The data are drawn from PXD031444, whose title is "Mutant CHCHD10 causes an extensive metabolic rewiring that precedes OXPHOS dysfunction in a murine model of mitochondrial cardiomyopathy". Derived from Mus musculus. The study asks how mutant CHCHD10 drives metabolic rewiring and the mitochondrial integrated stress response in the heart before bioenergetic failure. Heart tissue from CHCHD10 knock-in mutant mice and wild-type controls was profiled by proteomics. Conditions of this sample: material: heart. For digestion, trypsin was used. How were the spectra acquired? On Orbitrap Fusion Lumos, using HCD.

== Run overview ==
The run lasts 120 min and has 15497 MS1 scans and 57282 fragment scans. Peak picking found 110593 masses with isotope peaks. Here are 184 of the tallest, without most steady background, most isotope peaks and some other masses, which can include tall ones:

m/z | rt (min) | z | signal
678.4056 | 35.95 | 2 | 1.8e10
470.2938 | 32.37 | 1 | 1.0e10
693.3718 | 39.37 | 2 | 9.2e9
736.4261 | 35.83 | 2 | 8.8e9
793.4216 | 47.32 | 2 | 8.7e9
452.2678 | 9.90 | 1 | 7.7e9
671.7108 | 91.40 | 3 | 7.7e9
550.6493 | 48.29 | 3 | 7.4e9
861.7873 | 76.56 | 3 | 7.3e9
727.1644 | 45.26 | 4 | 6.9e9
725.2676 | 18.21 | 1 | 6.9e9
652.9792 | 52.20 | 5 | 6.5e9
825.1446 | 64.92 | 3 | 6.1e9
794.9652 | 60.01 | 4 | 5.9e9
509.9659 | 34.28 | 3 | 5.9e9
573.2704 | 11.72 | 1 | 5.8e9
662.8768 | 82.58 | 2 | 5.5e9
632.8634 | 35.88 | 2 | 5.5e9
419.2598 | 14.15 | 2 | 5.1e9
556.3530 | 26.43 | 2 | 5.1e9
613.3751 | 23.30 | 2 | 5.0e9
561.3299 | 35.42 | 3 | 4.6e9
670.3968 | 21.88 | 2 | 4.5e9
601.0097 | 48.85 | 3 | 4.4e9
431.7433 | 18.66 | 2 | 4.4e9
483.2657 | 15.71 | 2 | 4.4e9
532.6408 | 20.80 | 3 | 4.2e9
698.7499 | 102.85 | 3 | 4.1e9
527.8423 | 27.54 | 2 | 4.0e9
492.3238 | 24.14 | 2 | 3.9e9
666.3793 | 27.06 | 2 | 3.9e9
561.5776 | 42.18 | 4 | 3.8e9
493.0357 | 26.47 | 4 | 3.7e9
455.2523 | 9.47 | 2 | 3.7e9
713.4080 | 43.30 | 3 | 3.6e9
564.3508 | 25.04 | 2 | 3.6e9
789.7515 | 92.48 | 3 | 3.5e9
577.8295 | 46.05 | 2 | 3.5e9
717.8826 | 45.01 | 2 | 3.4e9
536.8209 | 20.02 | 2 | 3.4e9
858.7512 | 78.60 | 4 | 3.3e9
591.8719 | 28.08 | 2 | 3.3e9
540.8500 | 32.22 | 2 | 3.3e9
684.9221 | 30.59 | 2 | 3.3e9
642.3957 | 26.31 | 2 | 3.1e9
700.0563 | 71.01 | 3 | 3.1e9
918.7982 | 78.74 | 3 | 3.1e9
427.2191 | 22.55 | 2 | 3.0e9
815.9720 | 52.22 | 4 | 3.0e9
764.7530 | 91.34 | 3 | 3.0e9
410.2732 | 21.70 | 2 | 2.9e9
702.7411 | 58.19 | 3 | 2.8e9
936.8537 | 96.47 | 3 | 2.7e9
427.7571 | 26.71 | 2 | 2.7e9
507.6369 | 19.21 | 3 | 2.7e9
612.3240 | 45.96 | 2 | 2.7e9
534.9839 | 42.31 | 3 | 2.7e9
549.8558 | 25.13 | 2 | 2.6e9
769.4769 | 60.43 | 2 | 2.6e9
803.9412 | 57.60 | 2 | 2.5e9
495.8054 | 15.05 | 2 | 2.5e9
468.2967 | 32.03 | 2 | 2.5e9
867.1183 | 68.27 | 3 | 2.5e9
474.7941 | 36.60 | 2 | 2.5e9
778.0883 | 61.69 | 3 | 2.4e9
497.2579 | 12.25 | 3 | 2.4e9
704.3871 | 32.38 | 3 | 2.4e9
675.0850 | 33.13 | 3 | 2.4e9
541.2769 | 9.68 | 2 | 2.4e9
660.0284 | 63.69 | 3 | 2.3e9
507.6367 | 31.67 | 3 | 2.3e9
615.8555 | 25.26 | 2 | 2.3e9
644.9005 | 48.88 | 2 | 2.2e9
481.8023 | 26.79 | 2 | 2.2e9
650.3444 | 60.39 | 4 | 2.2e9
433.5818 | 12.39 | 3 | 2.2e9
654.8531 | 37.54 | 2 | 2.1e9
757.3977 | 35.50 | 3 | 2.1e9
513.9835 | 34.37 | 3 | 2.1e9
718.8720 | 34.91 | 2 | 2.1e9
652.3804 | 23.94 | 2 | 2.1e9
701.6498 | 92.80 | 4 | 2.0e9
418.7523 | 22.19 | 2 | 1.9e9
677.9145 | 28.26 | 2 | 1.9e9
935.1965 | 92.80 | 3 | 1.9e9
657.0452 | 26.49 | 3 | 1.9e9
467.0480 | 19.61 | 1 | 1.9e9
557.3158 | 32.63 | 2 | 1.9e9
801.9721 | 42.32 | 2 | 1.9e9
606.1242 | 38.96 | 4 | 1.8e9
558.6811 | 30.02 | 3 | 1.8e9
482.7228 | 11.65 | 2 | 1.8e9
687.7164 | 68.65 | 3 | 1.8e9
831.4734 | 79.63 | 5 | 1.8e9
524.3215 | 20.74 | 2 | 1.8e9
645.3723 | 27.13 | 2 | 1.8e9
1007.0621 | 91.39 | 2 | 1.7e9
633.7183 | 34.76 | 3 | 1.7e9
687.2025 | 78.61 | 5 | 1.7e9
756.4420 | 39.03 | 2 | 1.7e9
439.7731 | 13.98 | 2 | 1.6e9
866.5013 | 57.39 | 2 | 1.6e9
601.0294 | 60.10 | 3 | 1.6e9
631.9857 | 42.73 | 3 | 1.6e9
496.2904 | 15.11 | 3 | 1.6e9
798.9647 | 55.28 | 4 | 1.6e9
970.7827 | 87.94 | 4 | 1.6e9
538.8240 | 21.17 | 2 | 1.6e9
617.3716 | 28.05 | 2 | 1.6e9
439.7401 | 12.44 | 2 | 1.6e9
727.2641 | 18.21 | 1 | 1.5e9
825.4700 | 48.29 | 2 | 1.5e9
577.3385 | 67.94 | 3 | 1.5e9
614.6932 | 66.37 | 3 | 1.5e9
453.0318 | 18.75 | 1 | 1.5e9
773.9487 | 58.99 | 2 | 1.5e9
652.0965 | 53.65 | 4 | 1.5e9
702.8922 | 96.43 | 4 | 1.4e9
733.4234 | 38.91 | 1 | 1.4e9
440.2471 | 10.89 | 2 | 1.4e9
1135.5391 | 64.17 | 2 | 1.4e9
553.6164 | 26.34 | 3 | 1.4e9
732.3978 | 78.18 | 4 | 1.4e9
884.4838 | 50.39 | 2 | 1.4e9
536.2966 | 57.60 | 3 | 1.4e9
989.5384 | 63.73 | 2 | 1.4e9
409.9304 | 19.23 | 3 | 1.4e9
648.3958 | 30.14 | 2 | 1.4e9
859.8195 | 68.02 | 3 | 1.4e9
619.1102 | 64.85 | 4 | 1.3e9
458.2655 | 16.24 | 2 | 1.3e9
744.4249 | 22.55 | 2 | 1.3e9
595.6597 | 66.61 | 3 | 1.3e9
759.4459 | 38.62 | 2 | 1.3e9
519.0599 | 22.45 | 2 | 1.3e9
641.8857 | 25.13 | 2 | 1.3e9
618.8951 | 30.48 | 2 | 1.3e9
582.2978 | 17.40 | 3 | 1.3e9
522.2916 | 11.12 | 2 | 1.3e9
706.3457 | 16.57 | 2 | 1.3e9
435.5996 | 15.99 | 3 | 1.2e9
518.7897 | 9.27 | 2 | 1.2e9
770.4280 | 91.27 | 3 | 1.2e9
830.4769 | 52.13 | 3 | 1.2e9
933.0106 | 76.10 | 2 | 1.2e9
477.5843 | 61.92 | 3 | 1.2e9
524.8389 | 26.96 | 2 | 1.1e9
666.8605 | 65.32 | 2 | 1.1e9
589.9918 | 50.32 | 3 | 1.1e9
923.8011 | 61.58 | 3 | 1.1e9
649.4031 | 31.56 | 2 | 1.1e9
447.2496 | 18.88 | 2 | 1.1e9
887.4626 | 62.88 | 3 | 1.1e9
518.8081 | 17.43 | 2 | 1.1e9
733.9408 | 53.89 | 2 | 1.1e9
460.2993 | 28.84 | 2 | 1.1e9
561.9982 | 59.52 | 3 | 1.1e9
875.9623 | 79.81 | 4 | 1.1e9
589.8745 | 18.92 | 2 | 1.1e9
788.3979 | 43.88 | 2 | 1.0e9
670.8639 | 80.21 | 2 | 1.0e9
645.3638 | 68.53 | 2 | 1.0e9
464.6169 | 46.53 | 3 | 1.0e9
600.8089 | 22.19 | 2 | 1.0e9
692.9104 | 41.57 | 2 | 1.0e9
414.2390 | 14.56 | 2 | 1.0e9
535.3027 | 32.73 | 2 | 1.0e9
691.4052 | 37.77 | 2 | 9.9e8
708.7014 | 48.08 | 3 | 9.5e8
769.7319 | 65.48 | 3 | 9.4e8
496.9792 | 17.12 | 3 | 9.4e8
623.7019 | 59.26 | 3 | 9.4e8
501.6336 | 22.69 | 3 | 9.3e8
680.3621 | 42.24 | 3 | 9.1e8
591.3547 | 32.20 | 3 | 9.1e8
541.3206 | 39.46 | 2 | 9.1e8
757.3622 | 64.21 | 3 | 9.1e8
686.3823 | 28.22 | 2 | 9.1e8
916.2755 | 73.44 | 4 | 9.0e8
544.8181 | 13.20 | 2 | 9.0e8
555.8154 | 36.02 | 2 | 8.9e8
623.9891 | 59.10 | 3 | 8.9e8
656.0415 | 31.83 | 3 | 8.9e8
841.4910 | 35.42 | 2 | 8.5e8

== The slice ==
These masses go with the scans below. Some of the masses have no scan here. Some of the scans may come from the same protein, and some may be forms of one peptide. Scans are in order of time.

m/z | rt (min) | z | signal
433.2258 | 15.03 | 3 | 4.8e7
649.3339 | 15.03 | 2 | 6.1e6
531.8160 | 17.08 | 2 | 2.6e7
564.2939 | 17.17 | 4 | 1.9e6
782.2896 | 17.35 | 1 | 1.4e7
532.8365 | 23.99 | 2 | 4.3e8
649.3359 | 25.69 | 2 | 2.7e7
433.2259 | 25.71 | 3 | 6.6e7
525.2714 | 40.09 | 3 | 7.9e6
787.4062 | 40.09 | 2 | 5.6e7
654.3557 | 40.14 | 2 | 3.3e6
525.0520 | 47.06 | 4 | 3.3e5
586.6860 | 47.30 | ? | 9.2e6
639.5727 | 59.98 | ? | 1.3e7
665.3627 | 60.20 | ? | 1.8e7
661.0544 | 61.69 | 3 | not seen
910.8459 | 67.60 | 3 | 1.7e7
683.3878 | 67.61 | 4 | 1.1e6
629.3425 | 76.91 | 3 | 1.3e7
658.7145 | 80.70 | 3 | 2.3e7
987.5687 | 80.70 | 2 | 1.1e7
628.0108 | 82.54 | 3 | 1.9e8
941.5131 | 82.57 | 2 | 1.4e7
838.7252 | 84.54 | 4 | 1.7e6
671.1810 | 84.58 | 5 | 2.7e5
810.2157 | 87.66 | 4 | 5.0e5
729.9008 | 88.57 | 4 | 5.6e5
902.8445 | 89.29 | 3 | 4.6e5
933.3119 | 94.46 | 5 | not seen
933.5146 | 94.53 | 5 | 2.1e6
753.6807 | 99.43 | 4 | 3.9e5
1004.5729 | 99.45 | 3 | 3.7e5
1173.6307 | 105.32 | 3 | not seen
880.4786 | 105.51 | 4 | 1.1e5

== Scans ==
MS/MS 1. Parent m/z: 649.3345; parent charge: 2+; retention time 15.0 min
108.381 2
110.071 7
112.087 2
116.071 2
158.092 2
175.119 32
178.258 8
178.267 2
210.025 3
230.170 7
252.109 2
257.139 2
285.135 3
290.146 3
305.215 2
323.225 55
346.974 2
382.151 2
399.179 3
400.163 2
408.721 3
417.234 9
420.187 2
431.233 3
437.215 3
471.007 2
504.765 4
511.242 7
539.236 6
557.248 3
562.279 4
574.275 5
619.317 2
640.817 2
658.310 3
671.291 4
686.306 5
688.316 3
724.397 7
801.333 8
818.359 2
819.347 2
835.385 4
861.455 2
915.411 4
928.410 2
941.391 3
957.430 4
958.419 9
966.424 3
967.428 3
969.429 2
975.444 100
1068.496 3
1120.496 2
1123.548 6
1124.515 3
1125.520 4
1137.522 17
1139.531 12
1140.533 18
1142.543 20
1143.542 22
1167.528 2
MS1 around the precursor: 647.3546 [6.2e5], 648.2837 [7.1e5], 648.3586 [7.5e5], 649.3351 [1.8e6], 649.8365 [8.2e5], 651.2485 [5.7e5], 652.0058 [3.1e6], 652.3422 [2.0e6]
Peak labels: 175.119 y1 +R, 290.146 y2 +D, 437.215 y3 +F, 574.275 y4 +H, 688.316 y5 +N, 835.385 y6 +F, 724.397 b4, 861.455 b5 +H, 431.233 b5++, 504.765 b6++ +F, 1123.548 b7 +D, 562.279 b7++, 158.092 y1-NH3, 420.187 y3-NH3, 557.248 y4-NH3, 671.291 y5-NH3, 818.359 y6-NH3, 640.817 precursor-NH3++, 399.179 int. FNH, 400.163 int. HFD, 110.071 immonium H, 112.087 immonium R-NH3, 305.215 intact tag
Interpretation: [TMTpro]-ASFNHFDR, 99%
From: Alpha-actinin-2 (Actn2, Q9JI91) (or a close relative)

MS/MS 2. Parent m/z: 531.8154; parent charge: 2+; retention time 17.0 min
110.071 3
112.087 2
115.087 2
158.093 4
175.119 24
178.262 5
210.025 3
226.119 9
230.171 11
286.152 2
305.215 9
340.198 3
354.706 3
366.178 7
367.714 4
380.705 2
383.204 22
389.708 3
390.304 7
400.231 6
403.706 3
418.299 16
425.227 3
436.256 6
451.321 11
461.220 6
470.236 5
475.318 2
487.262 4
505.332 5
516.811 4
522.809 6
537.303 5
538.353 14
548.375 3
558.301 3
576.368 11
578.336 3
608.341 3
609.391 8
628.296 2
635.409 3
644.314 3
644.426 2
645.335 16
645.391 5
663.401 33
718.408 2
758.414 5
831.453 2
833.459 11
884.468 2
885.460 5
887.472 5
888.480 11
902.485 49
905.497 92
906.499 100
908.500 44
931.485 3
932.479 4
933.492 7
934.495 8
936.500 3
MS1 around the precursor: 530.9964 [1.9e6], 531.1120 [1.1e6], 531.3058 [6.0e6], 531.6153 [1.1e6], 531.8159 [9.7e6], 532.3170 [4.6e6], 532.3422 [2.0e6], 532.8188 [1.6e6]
Peak labels: 175.119 y1 +R, 400.231 y3 +PQ, 487.262 y4 +S, 558.301 y5 +A, 645.335 y6 +S, 418.299 b1 +[TMTpro]-I, 505.332 b2 +S, 576.368 b3 +A, 663.401 b4 +S, 158.093 y1-NH3, 286.152 y2-NH3, 383.204 y3-NH3, 470.236 y4-NH3, 645.391 b4-H2O, 390.304 a1, 548.375 a3, 635.409 a4, 522.809 precursor-H2O++, 112.087 immonium R-NH3, 305.215 intact tag
Interpretation: [TMTpro]-ISASPQR, 99%
From: Aspartyl aminopeptidase (Dnpep, Q9Z2W0)

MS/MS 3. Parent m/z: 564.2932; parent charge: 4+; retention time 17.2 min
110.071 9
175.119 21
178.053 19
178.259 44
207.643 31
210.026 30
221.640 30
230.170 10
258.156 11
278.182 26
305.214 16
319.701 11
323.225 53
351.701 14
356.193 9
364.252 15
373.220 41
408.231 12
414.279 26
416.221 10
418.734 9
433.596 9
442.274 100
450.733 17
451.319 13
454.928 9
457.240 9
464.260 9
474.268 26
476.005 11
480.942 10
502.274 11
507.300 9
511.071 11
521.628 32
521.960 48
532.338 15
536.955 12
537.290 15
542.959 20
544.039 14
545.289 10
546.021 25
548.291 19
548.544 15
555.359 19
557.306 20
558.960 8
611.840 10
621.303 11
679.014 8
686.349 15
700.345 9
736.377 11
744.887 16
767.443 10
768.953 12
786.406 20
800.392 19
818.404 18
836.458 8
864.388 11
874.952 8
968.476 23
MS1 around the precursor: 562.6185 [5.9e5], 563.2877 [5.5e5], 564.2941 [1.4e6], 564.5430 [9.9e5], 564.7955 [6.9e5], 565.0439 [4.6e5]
Peak labels: none
Interpretation: no reliable match

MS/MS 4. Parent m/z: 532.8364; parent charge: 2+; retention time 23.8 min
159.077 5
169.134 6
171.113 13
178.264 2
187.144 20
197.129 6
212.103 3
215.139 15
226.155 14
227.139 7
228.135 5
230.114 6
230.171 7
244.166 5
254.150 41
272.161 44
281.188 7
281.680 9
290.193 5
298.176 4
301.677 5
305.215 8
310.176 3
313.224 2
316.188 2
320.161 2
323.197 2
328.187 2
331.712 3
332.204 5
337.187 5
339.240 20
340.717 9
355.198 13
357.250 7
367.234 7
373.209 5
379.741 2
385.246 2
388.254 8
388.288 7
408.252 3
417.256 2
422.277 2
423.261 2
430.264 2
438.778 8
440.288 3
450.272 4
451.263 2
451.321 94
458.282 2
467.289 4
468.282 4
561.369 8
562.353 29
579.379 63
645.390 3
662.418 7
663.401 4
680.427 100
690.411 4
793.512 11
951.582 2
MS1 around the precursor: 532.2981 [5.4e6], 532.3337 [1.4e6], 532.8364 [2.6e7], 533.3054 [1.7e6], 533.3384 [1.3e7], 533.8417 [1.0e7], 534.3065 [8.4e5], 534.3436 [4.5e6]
Peak labels: 451.321 y1 +K[TMTpro], 579.379 y2 +Q, 680.427 y3 +T, 793.512 y4 +L, 951.582 y6 +GT, 171.113 b2 +LG, 272.161 b3 +T, 385.246 b4 +L, 561.369 y2-H2O, 562.353 y2-NH3, 662.418 y3-H2O, 663.401 y3-NH3, 388.254 y4-H2O++, 438.778 y5-H2O++, 467.289 y6-H2O++, 254.150 b3-H2O, 367.234 b4-H2O, 468.282 b5-H2O, 244.166 a3, 357.250 a4, 159.077 int. GT, 187.144 int. TL-CO, 197.129 int. TL-H2O, 212.103 int. TQ-H2O, 215.139 int. TL, 230.114 int. TQ, 298.176 int. TLT-H2O, 316.188 int. TLT, 373.209 int. GTLT, 305.215 intact tag
Interpretation: LGTLTQK[TMTpro], 99%
From: Alpha-actinin-2 (Actn2, Q9JI91) (or a close relative)

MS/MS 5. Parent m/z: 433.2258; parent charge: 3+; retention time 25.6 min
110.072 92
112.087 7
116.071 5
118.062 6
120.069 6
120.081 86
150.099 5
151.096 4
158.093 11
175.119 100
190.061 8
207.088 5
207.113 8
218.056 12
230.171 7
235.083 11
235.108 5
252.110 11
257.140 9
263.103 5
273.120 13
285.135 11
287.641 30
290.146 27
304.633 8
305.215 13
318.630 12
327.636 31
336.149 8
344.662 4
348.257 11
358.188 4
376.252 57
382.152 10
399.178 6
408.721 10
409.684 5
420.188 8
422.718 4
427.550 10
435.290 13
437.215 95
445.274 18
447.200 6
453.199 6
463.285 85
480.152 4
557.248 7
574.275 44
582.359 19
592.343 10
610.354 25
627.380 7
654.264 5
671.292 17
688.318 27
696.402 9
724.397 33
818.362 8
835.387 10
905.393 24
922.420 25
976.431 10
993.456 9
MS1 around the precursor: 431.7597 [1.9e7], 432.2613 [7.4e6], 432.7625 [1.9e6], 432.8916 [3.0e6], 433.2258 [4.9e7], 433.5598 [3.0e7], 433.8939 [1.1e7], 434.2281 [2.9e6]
The same neutral mass as scan 1, at another charge, but 11 min later. Shared peaks include that scan's b4, y1, y2, y3, y4, y5 and y6.
Peak labels: 175.119 y1 +R, 290.146 y2 +D, 437.215 y3 +F, 574.275 y4 +H, 287.641 y4++, 688.318 y5 +N, 344.662 y5++, 835.387 y6 +F, 922.420 y7 +S, 376.252 b1 +[TMTpro]-A, 463.285 b2 +S, 610.354 b3 +F, 724.397 b4 +N, 158.093 y1-NH3, 273.120 y2-NH3, 420.188 y3-NH3, 557.248 y4-NH3, 671.292 y5-NH3, 336.149 y5-NH3++, 818.362 y6-NH3, 409.684 y6-NH3++, 905.393 y7-NH3, 453.199 y7-NH3++, 445.274 b2-H2O, 592.343 b3-H2O, 422.718 b5-NH3++, 348.257 a1, 435.290 a2, 582.359 a3, 696.402 a4, 427.550 precursor-NH3+++, 207.113 int. SF-CO, 235.108 int. SF, 252.110 int. NH, 257.140 int. HF-CO, 263.103 int. FD, 285.135 int. HF, 399.178 int. FNH, 110.072 immonium H, 112.087 immonium R-NH3, 120.081 immonium F, 305.215 intact tag
Interpretation: [TMTpro]-ASFNHFDR, 99%
From: Alpha-actinin-2 (Actn2, Q9JI91) (or a close relative)

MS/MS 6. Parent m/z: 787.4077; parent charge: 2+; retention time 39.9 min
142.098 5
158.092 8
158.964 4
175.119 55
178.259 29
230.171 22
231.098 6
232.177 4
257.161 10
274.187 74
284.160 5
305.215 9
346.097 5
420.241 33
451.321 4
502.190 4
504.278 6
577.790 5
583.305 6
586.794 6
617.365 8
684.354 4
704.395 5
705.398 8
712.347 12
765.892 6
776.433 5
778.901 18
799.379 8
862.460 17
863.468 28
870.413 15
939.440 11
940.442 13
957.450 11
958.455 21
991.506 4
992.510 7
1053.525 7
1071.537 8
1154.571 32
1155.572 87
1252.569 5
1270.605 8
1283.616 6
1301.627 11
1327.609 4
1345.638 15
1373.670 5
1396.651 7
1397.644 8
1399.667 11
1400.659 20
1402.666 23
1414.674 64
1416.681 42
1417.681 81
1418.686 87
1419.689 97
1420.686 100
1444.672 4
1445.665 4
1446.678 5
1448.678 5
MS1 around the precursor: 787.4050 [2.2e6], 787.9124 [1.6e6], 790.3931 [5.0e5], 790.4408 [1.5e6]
Peak labels: 175.119 y1 +R, 274.187 y2 +V, 504.278 y4 +TE, 617.365 y5 +L, 704.395 y6 +S, 862.460 y8 +SA, 991.506 y9 +E, 1154.571 y10 +Y, 577.790 y10++, 420.241 b1 +[TMTpro]-D, 583.305 b2 +Y, 712.347 b3 +E, 799.379 b4 +S, 870.413 b5 +A, 957.450 b6 +S, 158.092 y1-NH3, 257.161 y2-NH3, 939.440 b6-H2O, 684.354 a3, 305.215 intact tag, 940.442 b6-H2O iso1
Interpretation: [TMTpro]-DYESASLTEVR, 99%
From: Alpha-actinin-2 (Actn2, Q9JI91)

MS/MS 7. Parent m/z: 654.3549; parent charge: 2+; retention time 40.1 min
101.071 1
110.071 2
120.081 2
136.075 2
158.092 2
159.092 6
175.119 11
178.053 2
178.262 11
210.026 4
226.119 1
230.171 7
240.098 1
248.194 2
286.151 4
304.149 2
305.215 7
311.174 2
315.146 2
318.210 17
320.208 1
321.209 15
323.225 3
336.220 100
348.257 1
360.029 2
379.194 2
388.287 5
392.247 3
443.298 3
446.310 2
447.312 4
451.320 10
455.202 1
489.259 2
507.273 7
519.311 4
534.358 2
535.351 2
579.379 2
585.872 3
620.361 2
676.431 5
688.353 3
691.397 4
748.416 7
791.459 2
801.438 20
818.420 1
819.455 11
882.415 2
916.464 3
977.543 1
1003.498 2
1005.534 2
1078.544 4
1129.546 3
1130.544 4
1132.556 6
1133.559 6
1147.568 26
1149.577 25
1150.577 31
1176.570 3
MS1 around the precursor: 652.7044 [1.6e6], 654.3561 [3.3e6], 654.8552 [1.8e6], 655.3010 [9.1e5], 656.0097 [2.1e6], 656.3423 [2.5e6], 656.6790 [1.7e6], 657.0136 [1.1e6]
Peak labels: 175.119 y1 +R, 489.259 y3 +WQ, 688.353 y6 +AGA, 801.438 y7 +I, 916.464 y8 +D, 392.247 b1 +[TMTpro]-S, 507.273 b2 +D, 620.361 b3 +I, 691.397 b4 +A, 748.416 b5 +G, 819.455 b6 +A, 1005.534 b7 +W, 158.092 y1-NH3, 286.151 y2-NH3, 791.459 a6, 977.543 a7, 101.071 immonium Q, 159.092 immonium W, 305.215 intact tag
Interpretation: [TMTpro]-SDIAGAWQR, 99%
From: Alpha-actinin-2 (Actn2, Q9JI91)

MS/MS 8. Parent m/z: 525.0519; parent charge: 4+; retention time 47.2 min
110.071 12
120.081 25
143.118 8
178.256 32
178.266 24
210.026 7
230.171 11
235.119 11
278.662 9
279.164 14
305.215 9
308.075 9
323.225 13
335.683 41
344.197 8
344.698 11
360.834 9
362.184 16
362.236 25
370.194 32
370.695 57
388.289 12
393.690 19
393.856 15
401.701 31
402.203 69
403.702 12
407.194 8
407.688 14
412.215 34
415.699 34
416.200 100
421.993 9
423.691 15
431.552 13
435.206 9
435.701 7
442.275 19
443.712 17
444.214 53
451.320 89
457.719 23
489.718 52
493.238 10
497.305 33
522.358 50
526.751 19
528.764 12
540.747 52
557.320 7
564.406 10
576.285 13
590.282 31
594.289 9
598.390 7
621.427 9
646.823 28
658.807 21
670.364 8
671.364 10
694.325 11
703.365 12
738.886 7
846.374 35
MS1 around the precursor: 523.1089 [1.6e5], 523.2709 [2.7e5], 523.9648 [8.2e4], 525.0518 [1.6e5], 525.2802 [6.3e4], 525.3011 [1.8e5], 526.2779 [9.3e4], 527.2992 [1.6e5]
Peak labels: 451.320 y1 +K[TMTpro], 522.358 y2 +A, 621.427 y3 +V, 594.289 b2 +[TMTpro]-C[Carbamidomethyl]E, 846.374 b4 +HD, 423.691 b4++, 540.747 b6++ +PH, 360.834 b6+++, 590.282 b7++ +V, 393.856 b7+++, 646.823 b8++ +L, 431.552 b8+++, 703.365 b9++ +L, 738.886 b10++ +A, 110.071 immonium H, 305.215 intact tag
Interpretation: [TMTpro]-C[Carbamidomethyl]EHDPHVLLAVAK[TMTpro], 99%
From: Pre-mRNA-processing factor 6 (Prpf6, Q91YR7)

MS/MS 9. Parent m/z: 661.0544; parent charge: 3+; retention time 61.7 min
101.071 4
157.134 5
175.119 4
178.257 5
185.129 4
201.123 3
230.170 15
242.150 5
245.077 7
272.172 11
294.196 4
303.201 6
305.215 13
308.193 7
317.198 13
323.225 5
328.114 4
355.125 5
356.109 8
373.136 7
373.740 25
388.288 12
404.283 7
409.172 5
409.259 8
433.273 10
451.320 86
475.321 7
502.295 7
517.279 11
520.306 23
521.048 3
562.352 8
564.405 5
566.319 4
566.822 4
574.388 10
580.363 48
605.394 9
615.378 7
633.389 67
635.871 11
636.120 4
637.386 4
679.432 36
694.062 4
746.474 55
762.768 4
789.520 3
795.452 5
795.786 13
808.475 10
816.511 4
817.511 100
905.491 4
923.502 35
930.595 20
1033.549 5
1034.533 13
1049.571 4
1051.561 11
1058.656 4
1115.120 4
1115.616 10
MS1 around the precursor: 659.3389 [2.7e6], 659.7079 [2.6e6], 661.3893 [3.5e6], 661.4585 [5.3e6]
Peak labels: 451.320 y1 +K[TMTpro], 580.363 y2 +E, 679.432 y3 +V, 808.475 y4 +E, 923.502 y5 +N[Deamidated], 1051.561 y6 +Q, 433.273 b1 +[TMTpro]-Q, 520.306 b2 +S, 633.389 b3 +I, 746.474 b4 +L, 817.511 b5 +A, 930.595 b6 +I, 1058.656 b7 +Q, 562.352 y2-H2O, 905.491 y5-H2O, 1033.549 y6-H2O, 1034.533 y6-NH3, 517.279 y6-H2O++, 502.295 b2-H2O, 615.378 b3-H2O, 605.394 a3, 789.520 a5, 157.134 int. LA-CO, 185.129 int. LA, 201.123 int. SI, 242.150 int. IQ, 245.077 int. N[Deamidated]E, 355.125 int. QN[Deamidated]E-H2O, 373.136 int. QN[Deamidated]E, 101.071 immonium Q, 305.215 intact tag
Interpretation: [TMTpro]-QSILAIQN[Deamidated]EVEK[TMTpro], 99%
From: Alpha-actinin-2 (Actn2, Q9JI91)

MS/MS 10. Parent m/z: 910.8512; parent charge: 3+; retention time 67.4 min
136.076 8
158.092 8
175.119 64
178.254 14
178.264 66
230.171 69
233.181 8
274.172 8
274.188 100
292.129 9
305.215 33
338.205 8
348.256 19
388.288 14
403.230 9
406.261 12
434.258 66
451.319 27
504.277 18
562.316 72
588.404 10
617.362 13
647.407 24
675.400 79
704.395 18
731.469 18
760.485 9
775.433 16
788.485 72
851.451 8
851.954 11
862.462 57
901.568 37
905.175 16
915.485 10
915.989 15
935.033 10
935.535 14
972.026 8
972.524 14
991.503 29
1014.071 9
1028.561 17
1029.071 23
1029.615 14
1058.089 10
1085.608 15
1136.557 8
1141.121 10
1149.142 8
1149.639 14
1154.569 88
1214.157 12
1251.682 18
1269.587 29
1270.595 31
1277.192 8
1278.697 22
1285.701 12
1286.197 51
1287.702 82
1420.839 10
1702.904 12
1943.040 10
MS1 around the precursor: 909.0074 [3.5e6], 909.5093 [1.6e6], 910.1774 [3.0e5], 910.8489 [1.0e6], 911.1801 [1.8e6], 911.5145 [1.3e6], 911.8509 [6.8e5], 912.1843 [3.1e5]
Relative to scan 6, the neutral mass is about 1156.73 Da heavier. Shared peaks include scan 6's y1, y2, y4, y5, y6, y8, y9 and y10.
Peak labels: 175.119 y1 +R, 274.188 y2 +V, 403.230 y3 +E, 504.277 y4 +T, 617.362 y5 +L, 704.395 y6 +S, 775.433 y7 +A, 862.462 y8 +S, 991.503 y9 +E, 1154.569 y10 +Y, 1269.587 y11 +D, 851.451 y12++ +K[TMTpro], 915.485 y13++ +Q, 1943.040 y14 +L, 972.026 y14++, 1028.561 y15++ +L, 1149.142 y17++ +QI, 434.258 b1 +[TMTpro]-E, 562.316 b2 +Q, 675.400 b3 +I, 788.485 b4 +L, 901.568 b5 +L, 731.469 b7++ +QK[TMTpro], 935.033 b10++ +DYE, 1014.071 b12++ +SA, 1278.697 b17++, 158.092 y1-NH3, 1136.557 y10-H2O, 406.261 a1, 647.407 a3, 760.485 a4, 905.175 precursor-NH3+++, 136.076 immonium Y, 305.215 intact tag, 851.954 y12++ iso1, 915.989 y13++ iso1, 935.535 b10++ iso1, 972.524 y14++ iso1, 1029.071 y15++ iso1, 1149.639 y17++ iso1, 1270.595 y11 iso1
Interpretation: [TMTpro]-EQILLQK[TMTpro]DYESASLTEVR, 90%
From: Alpha-actinin-2 (Actn2, Q9JI91)

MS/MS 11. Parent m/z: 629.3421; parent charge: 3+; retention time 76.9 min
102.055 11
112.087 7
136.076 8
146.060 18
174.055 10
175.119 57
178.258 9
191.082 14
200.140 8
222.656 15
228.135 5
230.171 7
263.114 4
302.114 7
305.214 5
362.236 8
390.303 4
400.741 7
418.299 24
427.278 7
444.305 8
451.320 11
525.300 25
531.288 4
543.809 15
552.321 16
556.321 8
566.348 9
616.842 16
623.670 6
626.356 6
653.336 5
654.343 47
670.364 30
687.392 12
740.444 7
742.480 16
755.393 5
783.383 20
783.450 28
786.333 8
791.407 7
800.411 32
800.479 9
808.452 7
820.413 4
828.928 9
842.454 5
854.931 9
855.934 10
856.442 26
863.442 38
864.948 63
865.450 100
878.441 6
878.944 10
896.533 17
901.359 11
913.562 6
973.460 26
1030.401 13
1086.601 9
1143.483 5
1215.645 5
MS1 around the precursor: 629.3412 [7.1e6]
Peak labels: 175.119 y1 +R, 444.305 y3 +IR, 222.656 y3++, 687.392 y5 +NE, 800.479 y6 +L, 400.741 y6++, 913.562 y7 +L, 552.321 y8++ +W[Trp->Kynurenin], 616.842 y9++ +E, 362.236 b1 +[TMTpro]-G, 525.300 b2 +Y, 654.343 b3 +E, 783.383 b4 +E, 973.460 b5 +W[Trp->Kynurenin], 427.278 y3-NH3, 556.321 y4-NH3, 670.364 y5-NH3, 783.450 y6-NH3, 896.533 y7-NH3, 1086.601 y8-NH3, 543.809 y8-NH3++, 1215.645 y9-NH3, 755.393 a4, 623.670 precursor-NH3+++, 200.140 int. LN-CO, 228.135 int. LN, 102.055 immonium E, 112.087 immonium R-NH3, 136.076 immonium Y, 305.214 intact tag
Interpretation: [TMTpro]-GYEEW[Trp->Kynurenin]LLNEIRR, 90%
From: Alpha-actinin-2 (Actn2, Q9JI91) (or a close relative)

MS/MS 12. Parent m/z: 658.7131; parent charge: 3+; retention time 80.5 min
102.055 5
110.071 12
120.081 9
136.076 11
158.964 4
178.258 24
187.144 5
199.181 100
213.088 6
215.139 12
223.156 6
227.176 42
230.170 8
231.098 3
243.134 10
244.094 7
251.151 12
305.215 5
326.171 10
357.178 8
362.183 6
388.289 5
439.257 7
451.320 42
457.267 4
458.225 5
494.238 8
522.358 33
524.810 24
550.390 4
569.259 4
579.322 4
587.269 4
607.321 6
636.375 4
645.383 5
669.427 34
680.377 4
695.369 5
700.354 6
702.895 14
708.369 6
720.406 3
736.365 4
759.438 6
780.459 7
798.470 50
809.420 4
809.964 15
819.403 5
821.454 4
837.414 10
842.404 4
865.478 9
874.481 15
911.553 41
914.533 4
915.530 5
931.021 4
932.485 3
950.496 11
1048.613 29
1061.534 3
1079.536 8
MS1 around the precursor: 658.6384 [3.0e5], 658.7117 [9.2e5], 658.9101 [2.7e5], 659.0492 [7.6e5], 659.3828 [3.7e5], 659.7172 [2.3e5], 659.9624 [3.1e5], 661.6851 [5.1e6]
Peak labels: 451.320 y1 +K[TMTpro], 522.358 y2 +A, 669.427 y3 +F, 798.470 y4 +E, 911.553 y5 +L, 1048.613 y6 +H, 524.810 y6++, 645.383 y8++ +QL, 702.895 y9++ +D, 759.438 y10++ +I, 809.964 y11++ +T, 874.481 y12++ +E, 931.021 y13++ +L, 227.176 b2 +LL, 457.267 b4 +ET, 780.459 y4-H2O, 636.375 y8-H2O++, 865.478 y12-H2O++, 439.257 b4-H2O, 199.181 a2, 187.144 int. TI-CO, 213.088 int. ET-H2O, 215.139 int. TI, 223.156 int. LH-CO, 231.098 int. ET, 243.134 int. LE, 244.094 int. DQ, 251.151 int. LH, 357.178 int. IDQ, 458.225 int. TIDQ, 494.238 int. DQLH, 102.055 immonium E, 110.071 immonium H, 120.081 immonium F, 305.215 intact tag
Interpretation: LLETIDQLHLEFAK[TMTpro], 99%
From: Alpha-actinin-2 (Actn2, Q9JI91)

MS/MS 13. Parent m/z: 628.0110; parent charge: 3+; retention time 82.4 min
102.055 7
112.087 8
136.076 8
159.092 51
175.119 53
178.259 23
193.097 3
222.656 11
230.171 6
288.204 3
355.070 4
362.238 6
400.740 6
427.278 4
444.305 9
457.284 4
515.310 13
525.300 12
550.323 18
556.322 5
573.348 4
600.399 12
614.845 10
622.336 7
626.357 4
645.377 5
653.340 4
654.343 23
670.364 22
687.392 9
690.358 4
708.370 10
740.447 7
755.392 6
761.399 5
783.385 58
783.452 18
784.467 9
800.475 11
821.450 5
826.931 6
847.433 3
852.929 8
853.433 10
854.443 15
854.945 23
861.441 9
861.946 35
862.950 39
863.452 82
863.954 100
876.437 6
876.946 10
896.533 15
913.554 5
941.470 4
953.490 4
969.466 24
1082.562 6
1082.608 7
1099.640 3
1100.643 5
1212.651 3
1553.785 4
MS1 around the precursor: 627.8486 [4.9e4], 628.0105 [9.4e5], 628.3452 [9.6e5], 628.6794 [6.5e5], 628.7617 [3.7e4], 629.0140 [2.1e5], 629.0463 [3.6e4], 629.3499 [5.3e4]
Relative to scan 11, this peptide measures about 3.99 Da lighter. The peaks in common include that scan's b4, y1, y3, y3++, y5, y6, y6++ and y7. Moved by the same mass, divided by the ion's charge: that scan's b5 to 969.466, y8++ to 550.323, y9++ to 614.845.
Peak labels: 175.119 y1 +R, 444.305 y3 +IR, 222.656 y3++, 573.348 y4 +E, 687.392 y5 +N, 800.475 y6 +L, 400.740 y6++, 913.554 y7 +L, 457.284 y7++, 1099.640 y8 +W, 550.323 y8++, 614.845 y9++ +E, 362.238 b1 +[TMTpro]-G, 525.300 b2 +Y, 654.343 b3 +E, 783.385 b4 +E, 969.466 b5 +W, 427.278 y3-NH3, 556.322 y4-NH3, 670.364 y5-NH3, 783.452 y6-NH3, 896.533 y7-NH3, 1082.608 y8-NH3, 755.392 a4, 941.470 a5, 622.336 precursor-NH3+++, 102.055 immonium E, 112.087 immonium R-NH3, 136.076 immonium Y, 159.092 immonium W
Interpretation: [TMTpro]-GYEEWLLNEIRR, 99%
From: Alpha-actinin-2 (Actn2, Q9JI91) (or a close relative)

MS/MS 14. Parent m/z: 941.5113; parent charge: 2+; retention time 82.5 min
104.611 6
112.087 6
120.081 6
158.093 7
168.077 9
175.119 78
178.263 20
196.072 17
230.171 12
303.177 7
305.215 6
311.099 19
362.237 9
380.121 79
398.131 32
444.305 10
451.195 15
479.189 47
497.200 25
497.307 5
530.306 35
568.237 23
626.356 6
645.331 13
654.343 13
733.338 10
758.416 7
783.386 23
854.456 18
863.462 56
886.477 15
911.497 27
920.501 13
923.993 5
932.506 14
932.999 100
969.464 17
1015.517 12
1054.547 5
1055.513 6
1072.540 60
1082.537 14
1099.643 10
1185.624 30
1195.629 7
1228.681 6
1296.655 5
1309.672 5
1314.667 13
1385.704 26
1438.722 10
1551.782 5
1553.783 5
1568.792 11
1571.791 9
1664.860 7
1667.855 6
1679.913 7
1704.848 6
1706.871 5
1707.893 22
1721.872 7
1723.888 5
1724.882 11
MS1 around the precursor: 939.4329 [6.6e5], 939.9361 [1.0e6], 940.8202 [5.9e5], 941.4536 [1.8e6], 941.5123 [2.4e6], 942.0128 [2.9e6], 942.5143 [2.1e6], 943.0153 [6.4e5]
The same neutral mass as scan 13, at another charge and at about the same time. Shared peaks include scan 13's b1, b3, b4, b5, y1, y3 and y8.
Peak labels: 175.119 y1 +R, 444.305 y3 +IR, 1099.643 y8, 1228.681 y9 +E, 362.237 b1 +[TMTpro]-G, 654.343 b3 +YE, 783.386 b4 +E, 969.464 b5 +W, 1082.537 b6 +L, 1195.629 b7 +L, 1309.672 b8 +N, 1438.722 b9 +E, 1707.893 b11 +IR, 854.456 b11++, 158.093 y1-NH3, 497.307 a2, 626.356 a3, 1054.547 a6, 1679.913 a11, 932.506 precursor-H2O++, 932.999 precursor-NH3++, 112.087 immonium R-NH3, 305.215 intact tag
Interpretation: [TMTpro]-GYEEWLLNEIRR, 99%
From: Alpha-actinin-2 (Actn2, Q9JI91) (or a close relative)

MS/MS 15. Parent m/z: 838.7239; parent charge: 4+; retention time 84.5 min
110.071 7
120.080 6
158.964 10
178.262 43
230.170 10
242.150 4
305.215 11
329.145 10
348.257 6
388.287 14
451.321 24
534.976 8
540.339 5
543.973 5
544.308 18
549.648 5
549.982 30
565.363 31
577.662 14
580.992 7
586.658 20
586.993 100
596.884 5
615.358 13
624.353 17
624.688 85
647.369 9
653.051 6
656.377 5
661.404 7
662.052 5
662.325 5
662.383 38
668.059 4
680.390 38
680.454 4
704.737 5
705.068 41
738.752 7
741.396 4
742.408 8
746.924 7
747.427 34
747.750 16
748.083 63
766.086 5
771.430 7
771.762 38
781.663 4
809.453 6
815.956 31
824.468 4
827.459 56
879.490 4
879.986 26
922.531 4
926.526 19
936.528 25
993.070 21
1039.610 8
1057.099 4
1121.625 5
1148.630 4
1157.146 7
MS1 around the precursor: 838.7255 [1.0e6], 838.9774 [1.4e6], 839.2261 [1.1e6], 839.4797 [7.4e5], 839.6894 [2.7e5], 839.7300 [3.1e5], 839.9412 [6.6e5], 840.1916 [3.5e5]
Peak labels: 451.321 y1 +K[TMTpro], 565.363 y2 +N, 680.390 y3 +D, 827.459 y4 +F, 926.526 y5 +V, 1039.610 y6 +L, 647.369 b3 +[TMTpro]-NID, 540.339 b4++ +K[TMTpro], 596.884 b5++ +L, 661.404 b6++ +E, 747.427 b8++ +GD, 815.956 b9++ +H, 544.308 b9+++, 879.986 b10++ +Q, 586.993 b10+++, 936.528 b11++ +L, 624.688 b11+++, 993.070 b12++ +I, 662.383 b12+++, 1057.099 b13++ +Q, 705.068 b13+++, 1121.625 b14++ +E, 748.083 b14+++, 1157.146 b15++ +A, 771.762 b15+++, 809.453 b16+++ +L, 1148.630 b15-NH3++, 242.150 int. QL, 329.145 int. QEA, 110.071 immonium H, 120.080 immonium F, 305.215 intact tag
Interpretation: [TMTpro]-NIDK[TMTpro]LEGDHQLIQEALVFDNK[TMTpro], 99%
From: Alpha-actinin-2 (Actn2, Q9JI91)

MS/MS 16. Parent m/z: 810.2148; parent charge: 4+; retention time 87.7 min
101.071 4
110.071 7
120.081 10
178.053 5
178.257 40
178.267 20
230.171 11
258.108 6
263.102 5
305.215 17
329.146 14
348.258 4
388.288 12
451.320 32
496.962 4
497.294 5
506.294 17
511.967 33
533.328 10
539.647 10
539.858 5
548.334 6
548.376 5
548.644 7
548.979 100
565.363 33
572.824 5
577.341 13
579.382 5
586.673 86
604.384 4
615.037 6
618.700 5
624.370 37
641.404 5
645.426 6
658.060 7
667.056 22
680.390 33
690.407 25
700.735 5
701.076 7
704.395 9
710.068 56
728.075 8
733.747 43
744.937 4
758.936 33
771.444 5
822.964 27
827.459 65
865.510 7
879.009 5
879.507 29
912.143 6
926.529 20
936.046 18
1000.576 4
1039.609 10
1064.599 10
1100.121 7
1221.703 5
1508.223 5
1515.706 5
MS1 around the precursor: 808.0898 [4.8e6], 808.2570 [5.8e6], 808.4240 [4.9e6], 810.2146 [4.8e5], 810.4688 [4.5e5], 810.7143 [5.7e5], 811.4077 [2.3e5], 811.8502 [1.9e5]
Against scan 15, this peptide measures about 114.04 Da lighter. Recurring here: that scan's y1, y2, y3, y4, y5 and y6. Shifted by that mass, divided by the ion's charge: that scan's b3 to 533.328 (b2 here), b5++ to 539.858 (b4++ here), b6++ to 604.384 (b5++ here), b8++ to 690.407 (b7++ here), b9++ to 758.936 (b8++ here).
Peak labels: 451.320 y1 +K[TMTpro], 565.363 y2 +N, 680.390 y3 +D, 827.459 y4 +F, 926.529 y5 +V, 1039.609 y6 +L, 533.328 b2 +[TMTpro]-ID, 539.858 b4++ +K[TMTpro]L, 604.384 b5++ +E, 690.407 b7++ +GD, 758.936 b8++ +H, 506.294 b8+++, 822.964 b9++ +Q, 548.979 b9+++, 879.507 b10++ +L, 586.673 b10+++, 936.046 b11++ +I, 624.370 b11+++, 667.056 b12+++ +Q, 1064.599 b13++ +E, 710.068 b13+++, 1100.121 b14++ +A, 733.747 b14+++, 771.444 b15+++ +L, 548.334 y2-NH3, 258.108 int. QE, 263.102 int. FD, 329.146 int. QEA, 101.071 immonium Q, 110.071 immonium H, 120.081 immonium F, 305.215 intact tag
Interpretation: [TMTpro]-IDK[TMTpro]LEGDHQLIQEALVFDNK[TMTpro], 99%
From: Alpha-actinin-2 (Actn2, Q9JI91)

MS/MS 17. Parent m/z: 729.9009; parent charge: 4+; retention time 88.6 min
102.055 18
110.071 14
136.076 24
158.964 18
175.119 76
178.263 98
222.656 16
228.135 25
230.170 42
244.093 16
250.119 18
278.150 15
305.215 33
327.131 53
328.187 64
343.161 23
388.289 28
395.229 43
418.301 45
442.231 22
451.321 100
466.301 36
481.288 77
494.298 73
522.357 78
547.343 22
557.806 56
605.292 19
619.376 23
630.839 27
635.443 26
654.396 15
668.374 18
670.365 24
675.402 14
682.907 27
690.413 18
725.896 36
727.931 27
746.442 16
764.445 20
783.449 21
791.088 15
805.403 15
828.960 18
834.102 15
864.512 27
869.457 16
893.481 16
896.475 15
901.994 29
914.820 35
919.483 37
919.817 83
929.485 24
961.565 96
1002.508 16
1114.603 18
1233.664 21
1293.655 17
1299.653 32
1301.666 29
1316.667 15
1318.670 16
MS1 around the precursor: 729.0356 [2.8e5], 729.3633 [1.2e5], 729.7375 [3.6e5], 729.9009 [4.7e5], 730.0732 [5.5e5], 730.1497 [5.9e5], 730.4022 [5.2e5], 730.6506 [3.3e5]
Peak labels: 175.119 y1 +R, 222.656 y3++ +IR, 630.839 y9++, 805.403 y12++ +GYE, 418.301 b1 +[TMTpro]-L, 547.343 b2 +E, 675.402 b3 +Q, 746.442 b4 +A, 654.396 b6++ +EK[TMTpro], 682.907 b7++ +G, 764.445 b8++ +Y, 828.960 b9++ +E, 893.481 b10++ +E, 1002.508 b11++ +W[Dioxidation], 914.820 b17+++, 670.365 y5-NH3, 783.449 y6-NH3, 1114.603 y8-NH3, 557.806 y8-NH3++, 619.376 int. EK[TMTpro]G, 690.413 int. AEK[TMTpro]G, 102.055 immonium E, 136.076 immonium Y, 305.215 intact tag
Interpretation: [TMTpro]-LEQAEK[TMTpro]GYEEW[Dioxidation]LLNEIRR, 90%
From: Alpha-actinin-2 (Actn2, Q9JI91) (or a close relative)

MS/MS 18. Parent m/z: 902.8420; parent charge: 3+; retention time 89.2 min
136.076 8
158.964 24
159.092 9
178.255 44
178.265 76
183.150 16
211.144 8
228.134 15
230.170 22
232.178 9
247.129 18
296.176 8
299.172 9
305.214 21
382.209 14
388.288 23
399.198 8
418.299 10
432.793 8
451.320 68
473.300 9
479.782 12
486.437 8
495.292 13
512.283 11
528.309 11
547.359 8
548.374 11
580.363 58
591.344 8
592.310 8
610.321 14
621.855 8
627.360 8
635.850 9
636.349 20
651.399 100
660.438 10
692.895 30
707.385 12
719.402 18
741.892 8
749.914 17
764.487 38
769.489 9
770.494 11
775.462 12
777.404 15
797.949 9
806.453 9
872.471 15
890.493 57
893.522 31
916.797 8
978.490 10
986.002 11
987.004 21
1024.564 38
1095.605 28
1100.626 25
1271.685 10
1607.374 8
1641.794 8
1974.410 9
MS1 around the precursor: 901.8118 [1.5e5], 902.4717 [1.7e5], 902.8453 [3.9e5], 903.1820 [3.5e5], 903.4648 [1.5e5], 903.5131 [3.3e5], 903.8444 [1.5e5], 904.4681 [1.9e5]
Peak labels: 451.320 y1 +K[TMTpro], 580.363 y2 +E, 651.399 y3 +A, 764.487 y4 +I, 893.522 y5 +E, 1024.564 y6 +M, 1095.605 y7 +A, 228.134 b2 +LN, 660.438 b3 +K[TMTpro], 775.462 b4 +D, 890.493 b5 +D, 1100.626 b7 +PI, 1271.685 b9 +GN, 636.349 b9++, 692.895 b10++ +I, 749.914 b11++ +N, 806.453 b12++ +L, 872.471 b5-H2O, 797.949 b12-NH3++, 183.150 int. PI-CO, 211.144 int. PI, 299.172 int. NLA, 382.209 int. PIGN, 399.198 int. GNIN, 495.292 int. PIGNI, 777.404 int. NK[TMTpro]DD, 305.214 intact tag
Interpretation: LNK[TMTpro]DDPIGNINLAMEIAEK[TMTpro], 99%
From: Alpha-actinin-2 (Actn2, Q9JI91)

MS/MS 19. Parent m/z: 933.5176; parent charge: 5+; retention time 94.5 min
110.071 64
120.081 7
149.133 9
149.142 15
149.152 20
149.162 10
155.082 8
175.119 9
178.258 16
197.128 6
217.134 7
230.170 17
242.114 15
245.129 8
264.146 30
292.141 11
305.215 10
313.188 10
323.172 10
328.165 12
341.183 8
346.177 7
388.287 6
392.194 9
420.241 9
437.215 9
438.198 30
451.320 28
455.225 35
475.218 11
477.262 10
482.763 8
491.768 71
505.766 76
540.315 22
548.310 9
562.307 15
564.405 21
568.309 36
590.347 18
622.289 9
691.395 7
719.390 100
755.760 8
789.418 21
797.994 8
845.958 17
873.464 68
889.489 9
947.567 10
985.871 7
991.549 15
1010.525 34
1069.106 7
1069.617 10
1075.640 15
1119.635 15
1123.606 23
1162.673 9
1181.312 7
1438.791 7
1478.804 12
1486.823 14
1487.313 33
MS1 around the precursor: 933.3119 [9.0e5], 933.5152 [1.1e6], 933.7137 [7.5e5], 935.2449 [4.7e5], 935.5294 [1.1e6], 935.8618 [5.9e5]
Peak labels: 175.119 y1 +R, 1075.640 y6, 1162.673 y7 +S, 797.994 y8++ +K[TMTpro], 947.567 y11++ +GLE, 1069.106 y13++ +NE, 1119.635 y14++ +T, 1486.823 y20++, 991.549 y20+++, 420.241 b1 +[TMTpro]-D, 477.262 b2 +G, 590.347 b3 +I, 719.390 b4 +E, 873.464 b6 +PG, 1010.525 b7 +H, 505.766 b7++, 1123.606 b8 +I, 562.307 b8++, 789.418 b13++, 845.958 b14++ +I, 691.395 a4, 155.082 int. PG, 217.134 int. PF-CO, 242.114 int. PGS, 245.129 int. PF, 292.141 int. PGH, 328.165 int. PFT-H2O, 341.183 int. PGSV, 346.177 int. PFT, 455.225 int. PGSVN, 475.218 int. PFTE, 568.309 int. PGSVNI, 622.289 int. PFTEF, 110.071 immonium H, 120.081 immonium F, 305.215 intact tag, 1069.617 y13++ iso1, 1487.313 y20++ iso1
Interpretation: [TMTpro]-DGIEPGHIPGSVNIPFTEFLTNEGLEK[TMTpro]SPEEIK[TMTpro]R isolated at M+1, 90%
From: 3-mercaptopyruvate sulfurtransferase (Mpst, Q99J99)

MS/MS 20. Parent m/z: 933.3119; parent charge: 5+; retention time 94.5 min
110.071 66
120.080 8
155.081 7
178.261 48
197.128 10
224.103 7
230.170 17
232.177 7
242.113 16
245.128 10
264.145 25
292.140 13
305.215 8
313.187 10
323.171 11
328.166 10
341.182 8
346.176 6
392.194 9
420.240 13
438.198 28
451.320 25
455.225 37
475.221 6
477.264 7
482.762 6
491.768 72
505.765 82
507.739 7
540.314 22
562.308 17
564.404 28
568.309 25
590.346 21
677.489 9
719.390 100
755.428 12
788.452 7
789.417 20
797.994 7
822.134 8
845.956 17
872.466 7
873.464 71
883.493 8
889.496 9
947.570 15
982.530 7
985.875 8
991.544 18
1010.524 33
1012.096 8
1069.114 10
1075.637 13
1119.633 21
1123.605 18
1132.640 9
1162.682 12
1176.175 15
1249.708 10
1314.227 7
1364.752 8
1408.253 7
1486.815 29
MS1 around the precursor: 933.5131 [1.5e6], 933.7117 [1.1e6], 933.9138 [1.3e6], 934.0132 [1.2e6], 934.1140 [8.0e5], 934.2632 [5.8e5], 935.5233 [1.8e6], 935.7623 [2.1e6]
Peak labels: 1075.637 y6, 1162.682 y7 +S, 797.994 y8++ +K[TMTpro], 947.570 y11++ +GLE, 1012.096 y12++ +E, 1069.114 y13++ +N, 1119.633 y14++ +T, 1176.175 y15++ +L, 1249.708 y16++ +F, 1314.227 y17++ +E, 1364.752 y18++ +T, 1486.815 y20++ +PF, 991.544 y20+++, 420.240 b1 +[TMTpro]-D, 477.264 b2 +G, 590.346 b3 +I, 719.390 b4 +E, 873.464 b6 +PG, 1010.524 b7 +H, 505.765 b7++, 1123.605 b8 +I, 562.308 b8++, 789.417 b13++, 845.956 b14++ +I, 982.530 a7, 155.081 int. PG, 224.103 int. PGS-H2O, 242.113 int. PGS, 245.128 int. PF, 292.140 int. PGH, 328.166 int. PFT-H2O, 341.182 int. PGSV, 346.176 int. PFT, 455.225 int. PGSVN, 475.221 int. PFTE, 568.309 int. PGSVNI, 110.071 immonium H, 120.080 immonium F, 305.215 intact tag
Interpretation: [TMTpro]-DGIEPGHIPGSVNIPFTEFLTNEGLEK[TMTpro]SPEEIK[TMTpro]R, 99%
From: 3-mercaptopyruvate sulfurtransferase (Mpst, Q99J99)

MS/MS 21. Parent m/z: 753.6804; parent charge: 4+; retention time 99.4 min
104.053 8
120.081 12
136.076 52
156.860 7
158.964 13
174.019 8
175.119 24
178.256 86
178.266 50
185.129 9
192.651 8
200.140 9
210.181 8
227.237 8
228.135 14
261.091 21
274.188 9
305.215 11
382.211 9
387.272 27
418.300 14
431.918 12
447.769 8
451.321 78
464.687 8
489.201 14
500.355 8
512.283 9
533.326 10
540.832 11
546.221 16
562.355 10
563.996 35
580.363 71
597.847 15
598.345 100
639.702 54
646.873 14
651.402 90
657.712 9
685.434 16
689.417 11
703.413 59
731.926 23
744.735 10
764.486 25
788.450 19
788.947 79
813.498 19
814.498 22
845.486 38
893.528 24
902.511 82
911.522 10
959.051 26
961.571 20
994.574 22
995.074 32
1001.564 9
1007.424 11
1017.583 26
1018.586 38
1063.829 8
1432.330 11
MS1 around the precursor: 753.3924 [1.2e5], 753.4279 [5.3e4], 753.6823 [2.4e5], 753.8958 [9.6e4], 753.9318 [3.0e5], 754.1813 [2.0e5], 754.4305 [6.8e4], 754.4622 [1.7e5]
Compared with scan 18, this peptide measures about 305.19 Da heavier. The peaks in common include scan 18's y1, y2, y3, y4 and y5. Moved by the same mass, divided by the ion's charge: scan 18's b2 to 533.326, b9++ to 788.947, b10++ to 845.486, b11++ to 902.511, b12++ to 959.051.
Peak labels: 451.321 y1 +K[TMTpro], 580.363 y2 +E, 651.402 y3 +A, 764.486 y4 +I, 893.528 y5 +E, 418.300 b1 +[TMTpro]-L, 533.326 b2 +N[Deamidated], 540.832 b4++ +K[TMTpro]D, 598.345 b5++ +D, 646.873 b6++ +P, 703.413 b7++ +I, 731.926 b8++ +G, 788.947 b9++ +N, 845.486 b10++ +I, 902.511 b11++ +N, 959.051 b12++ +L, 994.574 b13++ +A, 562.355 y2-H2O, 185.129 int. LA, 200.140 int. NI-CO, 228.135 int. NI, 261.091 int. ME, 382.211 int. PIGN, 104.053 immonium M, 305.215 intact tag, 995.074 b13++ iso1
Interpretation: [TMTpro]-LN[Deamidated]K[TMTpro]DDPIGNINLAMEIAEK[TMTpro], 99%
From: Alpha-actinin-2 (Actn2, Q9JI91)

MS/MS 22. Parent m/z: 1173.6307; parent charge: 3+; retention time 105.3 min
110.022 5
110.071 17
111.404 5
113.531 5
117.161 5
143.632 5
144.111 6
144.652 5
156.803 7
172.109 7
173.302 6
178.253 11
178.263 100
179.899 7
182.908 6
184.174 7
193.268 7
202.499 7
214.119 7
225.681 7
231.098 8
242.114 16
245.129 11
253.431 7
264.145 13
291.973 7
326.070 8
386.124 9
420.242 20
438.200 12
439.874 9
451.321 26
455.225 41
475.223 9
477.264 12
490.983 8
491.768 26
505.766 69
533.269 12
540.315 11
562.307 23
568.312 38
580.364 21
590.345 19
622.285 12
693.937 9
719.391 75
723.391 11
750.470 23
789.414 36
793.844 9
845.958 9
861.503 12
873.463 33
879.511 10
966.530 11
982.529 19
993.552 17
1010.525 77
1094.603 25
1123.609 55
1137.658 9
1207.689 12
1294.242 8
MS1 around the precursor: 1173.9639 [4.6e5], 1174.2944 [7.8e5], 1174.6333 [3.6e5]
Compared with scan 20, the neutral mass is about 1143.65 Da lighter. Shared peaks include that scan's b4, b6, b7, b7++, b8, b8++, b13++ and b14++.
Peak labels: 451.321 y1 +K[TMTpro], 580.364 y2 +E, 750.470 y4 +GL, 879.511 y5 +E, 993.552 y6 +N, 1094.603 y7 +T, 1207.689 y8 +L, 420.242 b1 +[TMTpro]-D, 477.264 b2 +G, 590.345 b3 +I, 719.391 b4 +E, 873.463 b6 +PG, 1010.525 b7 +H, 505.766 b7++, 1123.609 b8 +I, 562.307 b8++, 789.414 b13++, 845.958 b14++ +I, 861.503 y5-H2O, 723.391 b12-H2O++, 982.529 a7, 214.119 int. VN, 231.098 int. TE, 242.114 int. PGS, 245.129 int. PF, 455.225 int. PGSVN, 475.223 int. PFTE, 568.312 int. PGSVNI, 622.285 int. PFTEF, 110.071 immonium H
Interpretation: [TMTpro]-DGIEPGHIPGSVNIPFTEFLTNEGLEK[TMTpro], 99%
From: 3-mercaptopyruvate sulfurtransferase (Mpst, Q99J99)

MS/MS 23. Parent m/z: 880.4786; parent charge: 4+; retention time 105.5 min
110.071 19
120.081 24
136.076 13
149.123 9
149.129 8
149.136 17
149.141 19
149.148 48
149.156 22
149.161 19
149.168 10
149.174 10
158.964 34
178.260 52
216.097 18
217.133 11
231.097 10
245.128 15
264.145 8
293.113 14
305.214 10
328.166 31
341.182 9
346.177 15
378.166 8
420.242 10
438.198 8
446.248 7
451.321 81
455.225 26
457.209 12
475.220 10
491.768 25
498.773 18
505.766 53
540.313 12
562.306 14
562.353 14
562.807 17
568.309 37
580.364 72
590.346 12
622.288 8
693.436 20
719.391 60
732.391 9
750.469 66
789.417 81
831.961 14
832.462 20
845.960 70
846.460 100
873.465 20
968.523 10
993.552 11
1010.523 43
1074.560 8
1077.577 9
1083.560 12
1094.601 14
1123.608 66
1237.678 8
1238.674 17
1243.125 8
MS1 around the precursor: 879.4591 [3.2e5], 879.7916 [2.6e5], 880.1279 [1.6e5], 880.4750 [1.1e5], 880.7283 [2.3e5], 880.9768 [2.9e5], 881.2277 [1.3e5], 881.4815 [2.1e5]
The same neutral mass as scan 22, in a different charge state and at about the same time. The peaks in common include scan 22's b8++, b13++, b14++, y1, y2, y4, y6 and y7.
Peak labels: 451.321 y1 +K[TMTpro], 580.364 y2 +E, 750.469 y4 +GL, 993.552 y6 +NE, 1094.601 y7 +T, 420.242 b1 +[TMTpro]-D, 590.346 b3 +GI, 719.391 b4 +E, 873.465 b6 +PG, 1010.523 b7 +H, 505.766 b7++, 1123.608 b8 +I, 562.306 b8++, 732.391 b12++, 789.417 b13++ +N, 845.960 b14++ +I, 1077.577 y7-NH3, 1074.560 b18-NH3++, 562.353 a3, 216.097 int. TN, 217.133 int. PF-CO, 231.097 int. TE, 245.128 int. PF, 328.166 int. PFT-H2O, 341.182 int. PGSV, 346.177 int. PFT, 378.166 int. FTE, 455.225 int. PGSVN, 475.220 int. PFTE, 568.309 int. PGSVNI, 622.288 int. PFTEF, 110.071 immonium H, 120.081 immonium F, 305.214 intact tag, 562.807 b8++ iso1, 846.460 b14++ iso1
Interpretation: [TMTpro]-DGIEPGHIPGSVNIPFTEFLTNEGLEK[TMTpro], 90%
From: 3-mercaptopyruvate sulfurtransferase (Mpst, Q99J99)

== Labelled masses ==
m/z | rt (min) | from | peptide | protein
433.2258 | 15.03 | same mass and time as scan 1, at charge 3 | [TMTpro]-ASFNHFDR | Actn2 (or a close relative)
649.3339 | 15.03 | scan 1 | [TMTpro]-ASFNHFDR | Actn2 (or a close relative)
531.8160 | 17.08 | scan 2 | [TMTpro]-ISASPQR | Dnpep
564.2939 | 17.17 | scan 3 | no label | -
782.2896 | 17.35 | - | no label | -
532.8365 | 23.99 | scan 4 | LGTLTQK[TMTpro] | Actn2 (or a close relative)
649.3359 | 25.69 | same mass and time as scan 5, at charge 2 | [TMTpro]-ASFNHFDR | Actn2 (or a close relative)
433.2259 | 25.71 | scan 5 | [TMTpro]-ASFNHFDR | Actn2 (or a close relative)
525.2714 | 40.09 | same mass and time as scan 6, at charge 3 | [TMTpro]-DYESASLTEVR | Actn2
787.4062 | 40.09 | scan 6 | [TMTpro]-DYESASLTEVR | Actn2
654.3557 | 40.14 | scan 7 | [TMTpro]-SDIAGAWQR | Actn2
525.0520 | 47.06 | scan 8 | [TMTpro]-C[Carbamidomethyl]EHDPHVLLAVAK[TMTpro] | Prpf6
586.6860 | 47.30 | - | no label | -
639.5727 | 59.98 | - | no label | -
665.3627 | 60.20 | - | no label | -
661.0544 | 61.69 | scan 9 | [TMTpro]-QSILAIQN[Deamidated]EVEK[TMTpro] | Actn2
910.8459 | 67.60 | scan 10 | [TMTpro]-EQILLQK[TMTpro]DYESASLTEVR | Actn2
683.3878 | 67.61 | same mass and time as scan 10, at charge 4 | [TMTpro]-EQILLQK[TMTpro]DYESASLTEVR | Actn2
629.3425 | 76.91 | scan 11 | [TMTpro]-GYEEW[Trp->Kynurenin]LLNEIRR | Actn2 (or a close relative)
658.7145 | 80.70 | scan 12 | LLETIDQLHLEFAK[TMTpro] | Actn2
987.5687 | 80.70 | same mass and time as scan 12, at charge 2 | LLETIDQLHLEFAK[TMTpro] | Actn2
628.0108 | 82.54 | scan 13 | [TMTpro]-GYEEWLLNEIRR | Actn2 (or a close relative)
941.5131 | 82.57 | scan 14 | [TMTpro]-GYEEWLLNEIRR | Actn2 (or a close relative)
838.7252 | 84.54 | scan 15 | [TMTpro]-NIDK[TMTpro]LEGDHQLIQEALVFDNK[TMTpro] | Actn2
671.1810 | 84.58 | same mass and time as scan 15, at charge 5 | [TMTpro]-NIDK[TMTpro]LEGDHQLIQEALVFDNK[TMTpro] | Actn2
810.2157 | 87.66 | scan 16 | [TMTpro]-IDK[TMTpro]LEGDHQLIQEALVFDNK[TMTpro] | Actn2
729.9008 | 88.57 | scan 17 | [TMTpro]-LEQAEK[TMTpro]GYEEW[Dioxidation]LLNEIRR | Actn2 (or a close relative)
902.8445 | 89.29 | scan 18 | LNK[TMTpro]DDPIGNINLAMEIAEK[TMTpro] | Actn2
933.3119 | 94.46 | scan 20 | [TMTpro]-DGIEPGHIPGSVNIPFTEFLTNEGLEK[TMTpro]SPEEIK[TMTpro]R | Mpst
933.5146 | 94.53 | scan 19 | [TMTpro]-DGIEPGHIPGSVNIPFTEFLTNEGLEK[TMTpro]SPEEIK[TMTpro]R isolated at M+1 | Mpst
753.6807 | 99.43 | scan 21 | [TMTpro]-LN[Deamidated]K[TMTpro]DDPIGNINLAMEIAEK[TMTpro] | Actn2
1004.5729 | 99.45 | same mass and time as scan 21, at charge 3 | [TMTpro]-LN[Deamidated]K[TMTpro]DDPIGNINLAMEIAEK[TMTpro] | Actn2
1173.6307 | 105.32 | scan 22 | [TMTpro]-DGIEPGHIPGSVNIPFTEFLTNEGLEK[TMTpro] | Mpst
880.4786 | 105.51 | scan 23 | [TMTpro]-DGIEPGHIPGSVNIPFTEFLTNEGLEK[TMTpro] | Mpst

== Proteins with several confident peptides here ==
- Scans 1, 4, 5, 6, 7, 9, 10, 11, 12, 13, 14, 15, 16, 17, 18 and 21: 12 peptides of Alpha-actinin-2 (Actn2, Q9JI91). These scans cover residues 203-221, 369-395, 421-438, 493-499, 510-523, 573-584, 691-711 and 760-767 of its 894 residues. 4 of the peptides could also come from a close relative.
- Scans 19, 20, 22 and 23: 2 peptides of 3-mercaptopyruvate sulfurtransferase (Mpst, Q99J99). These scans cover residues 198-231 of its 297 residues.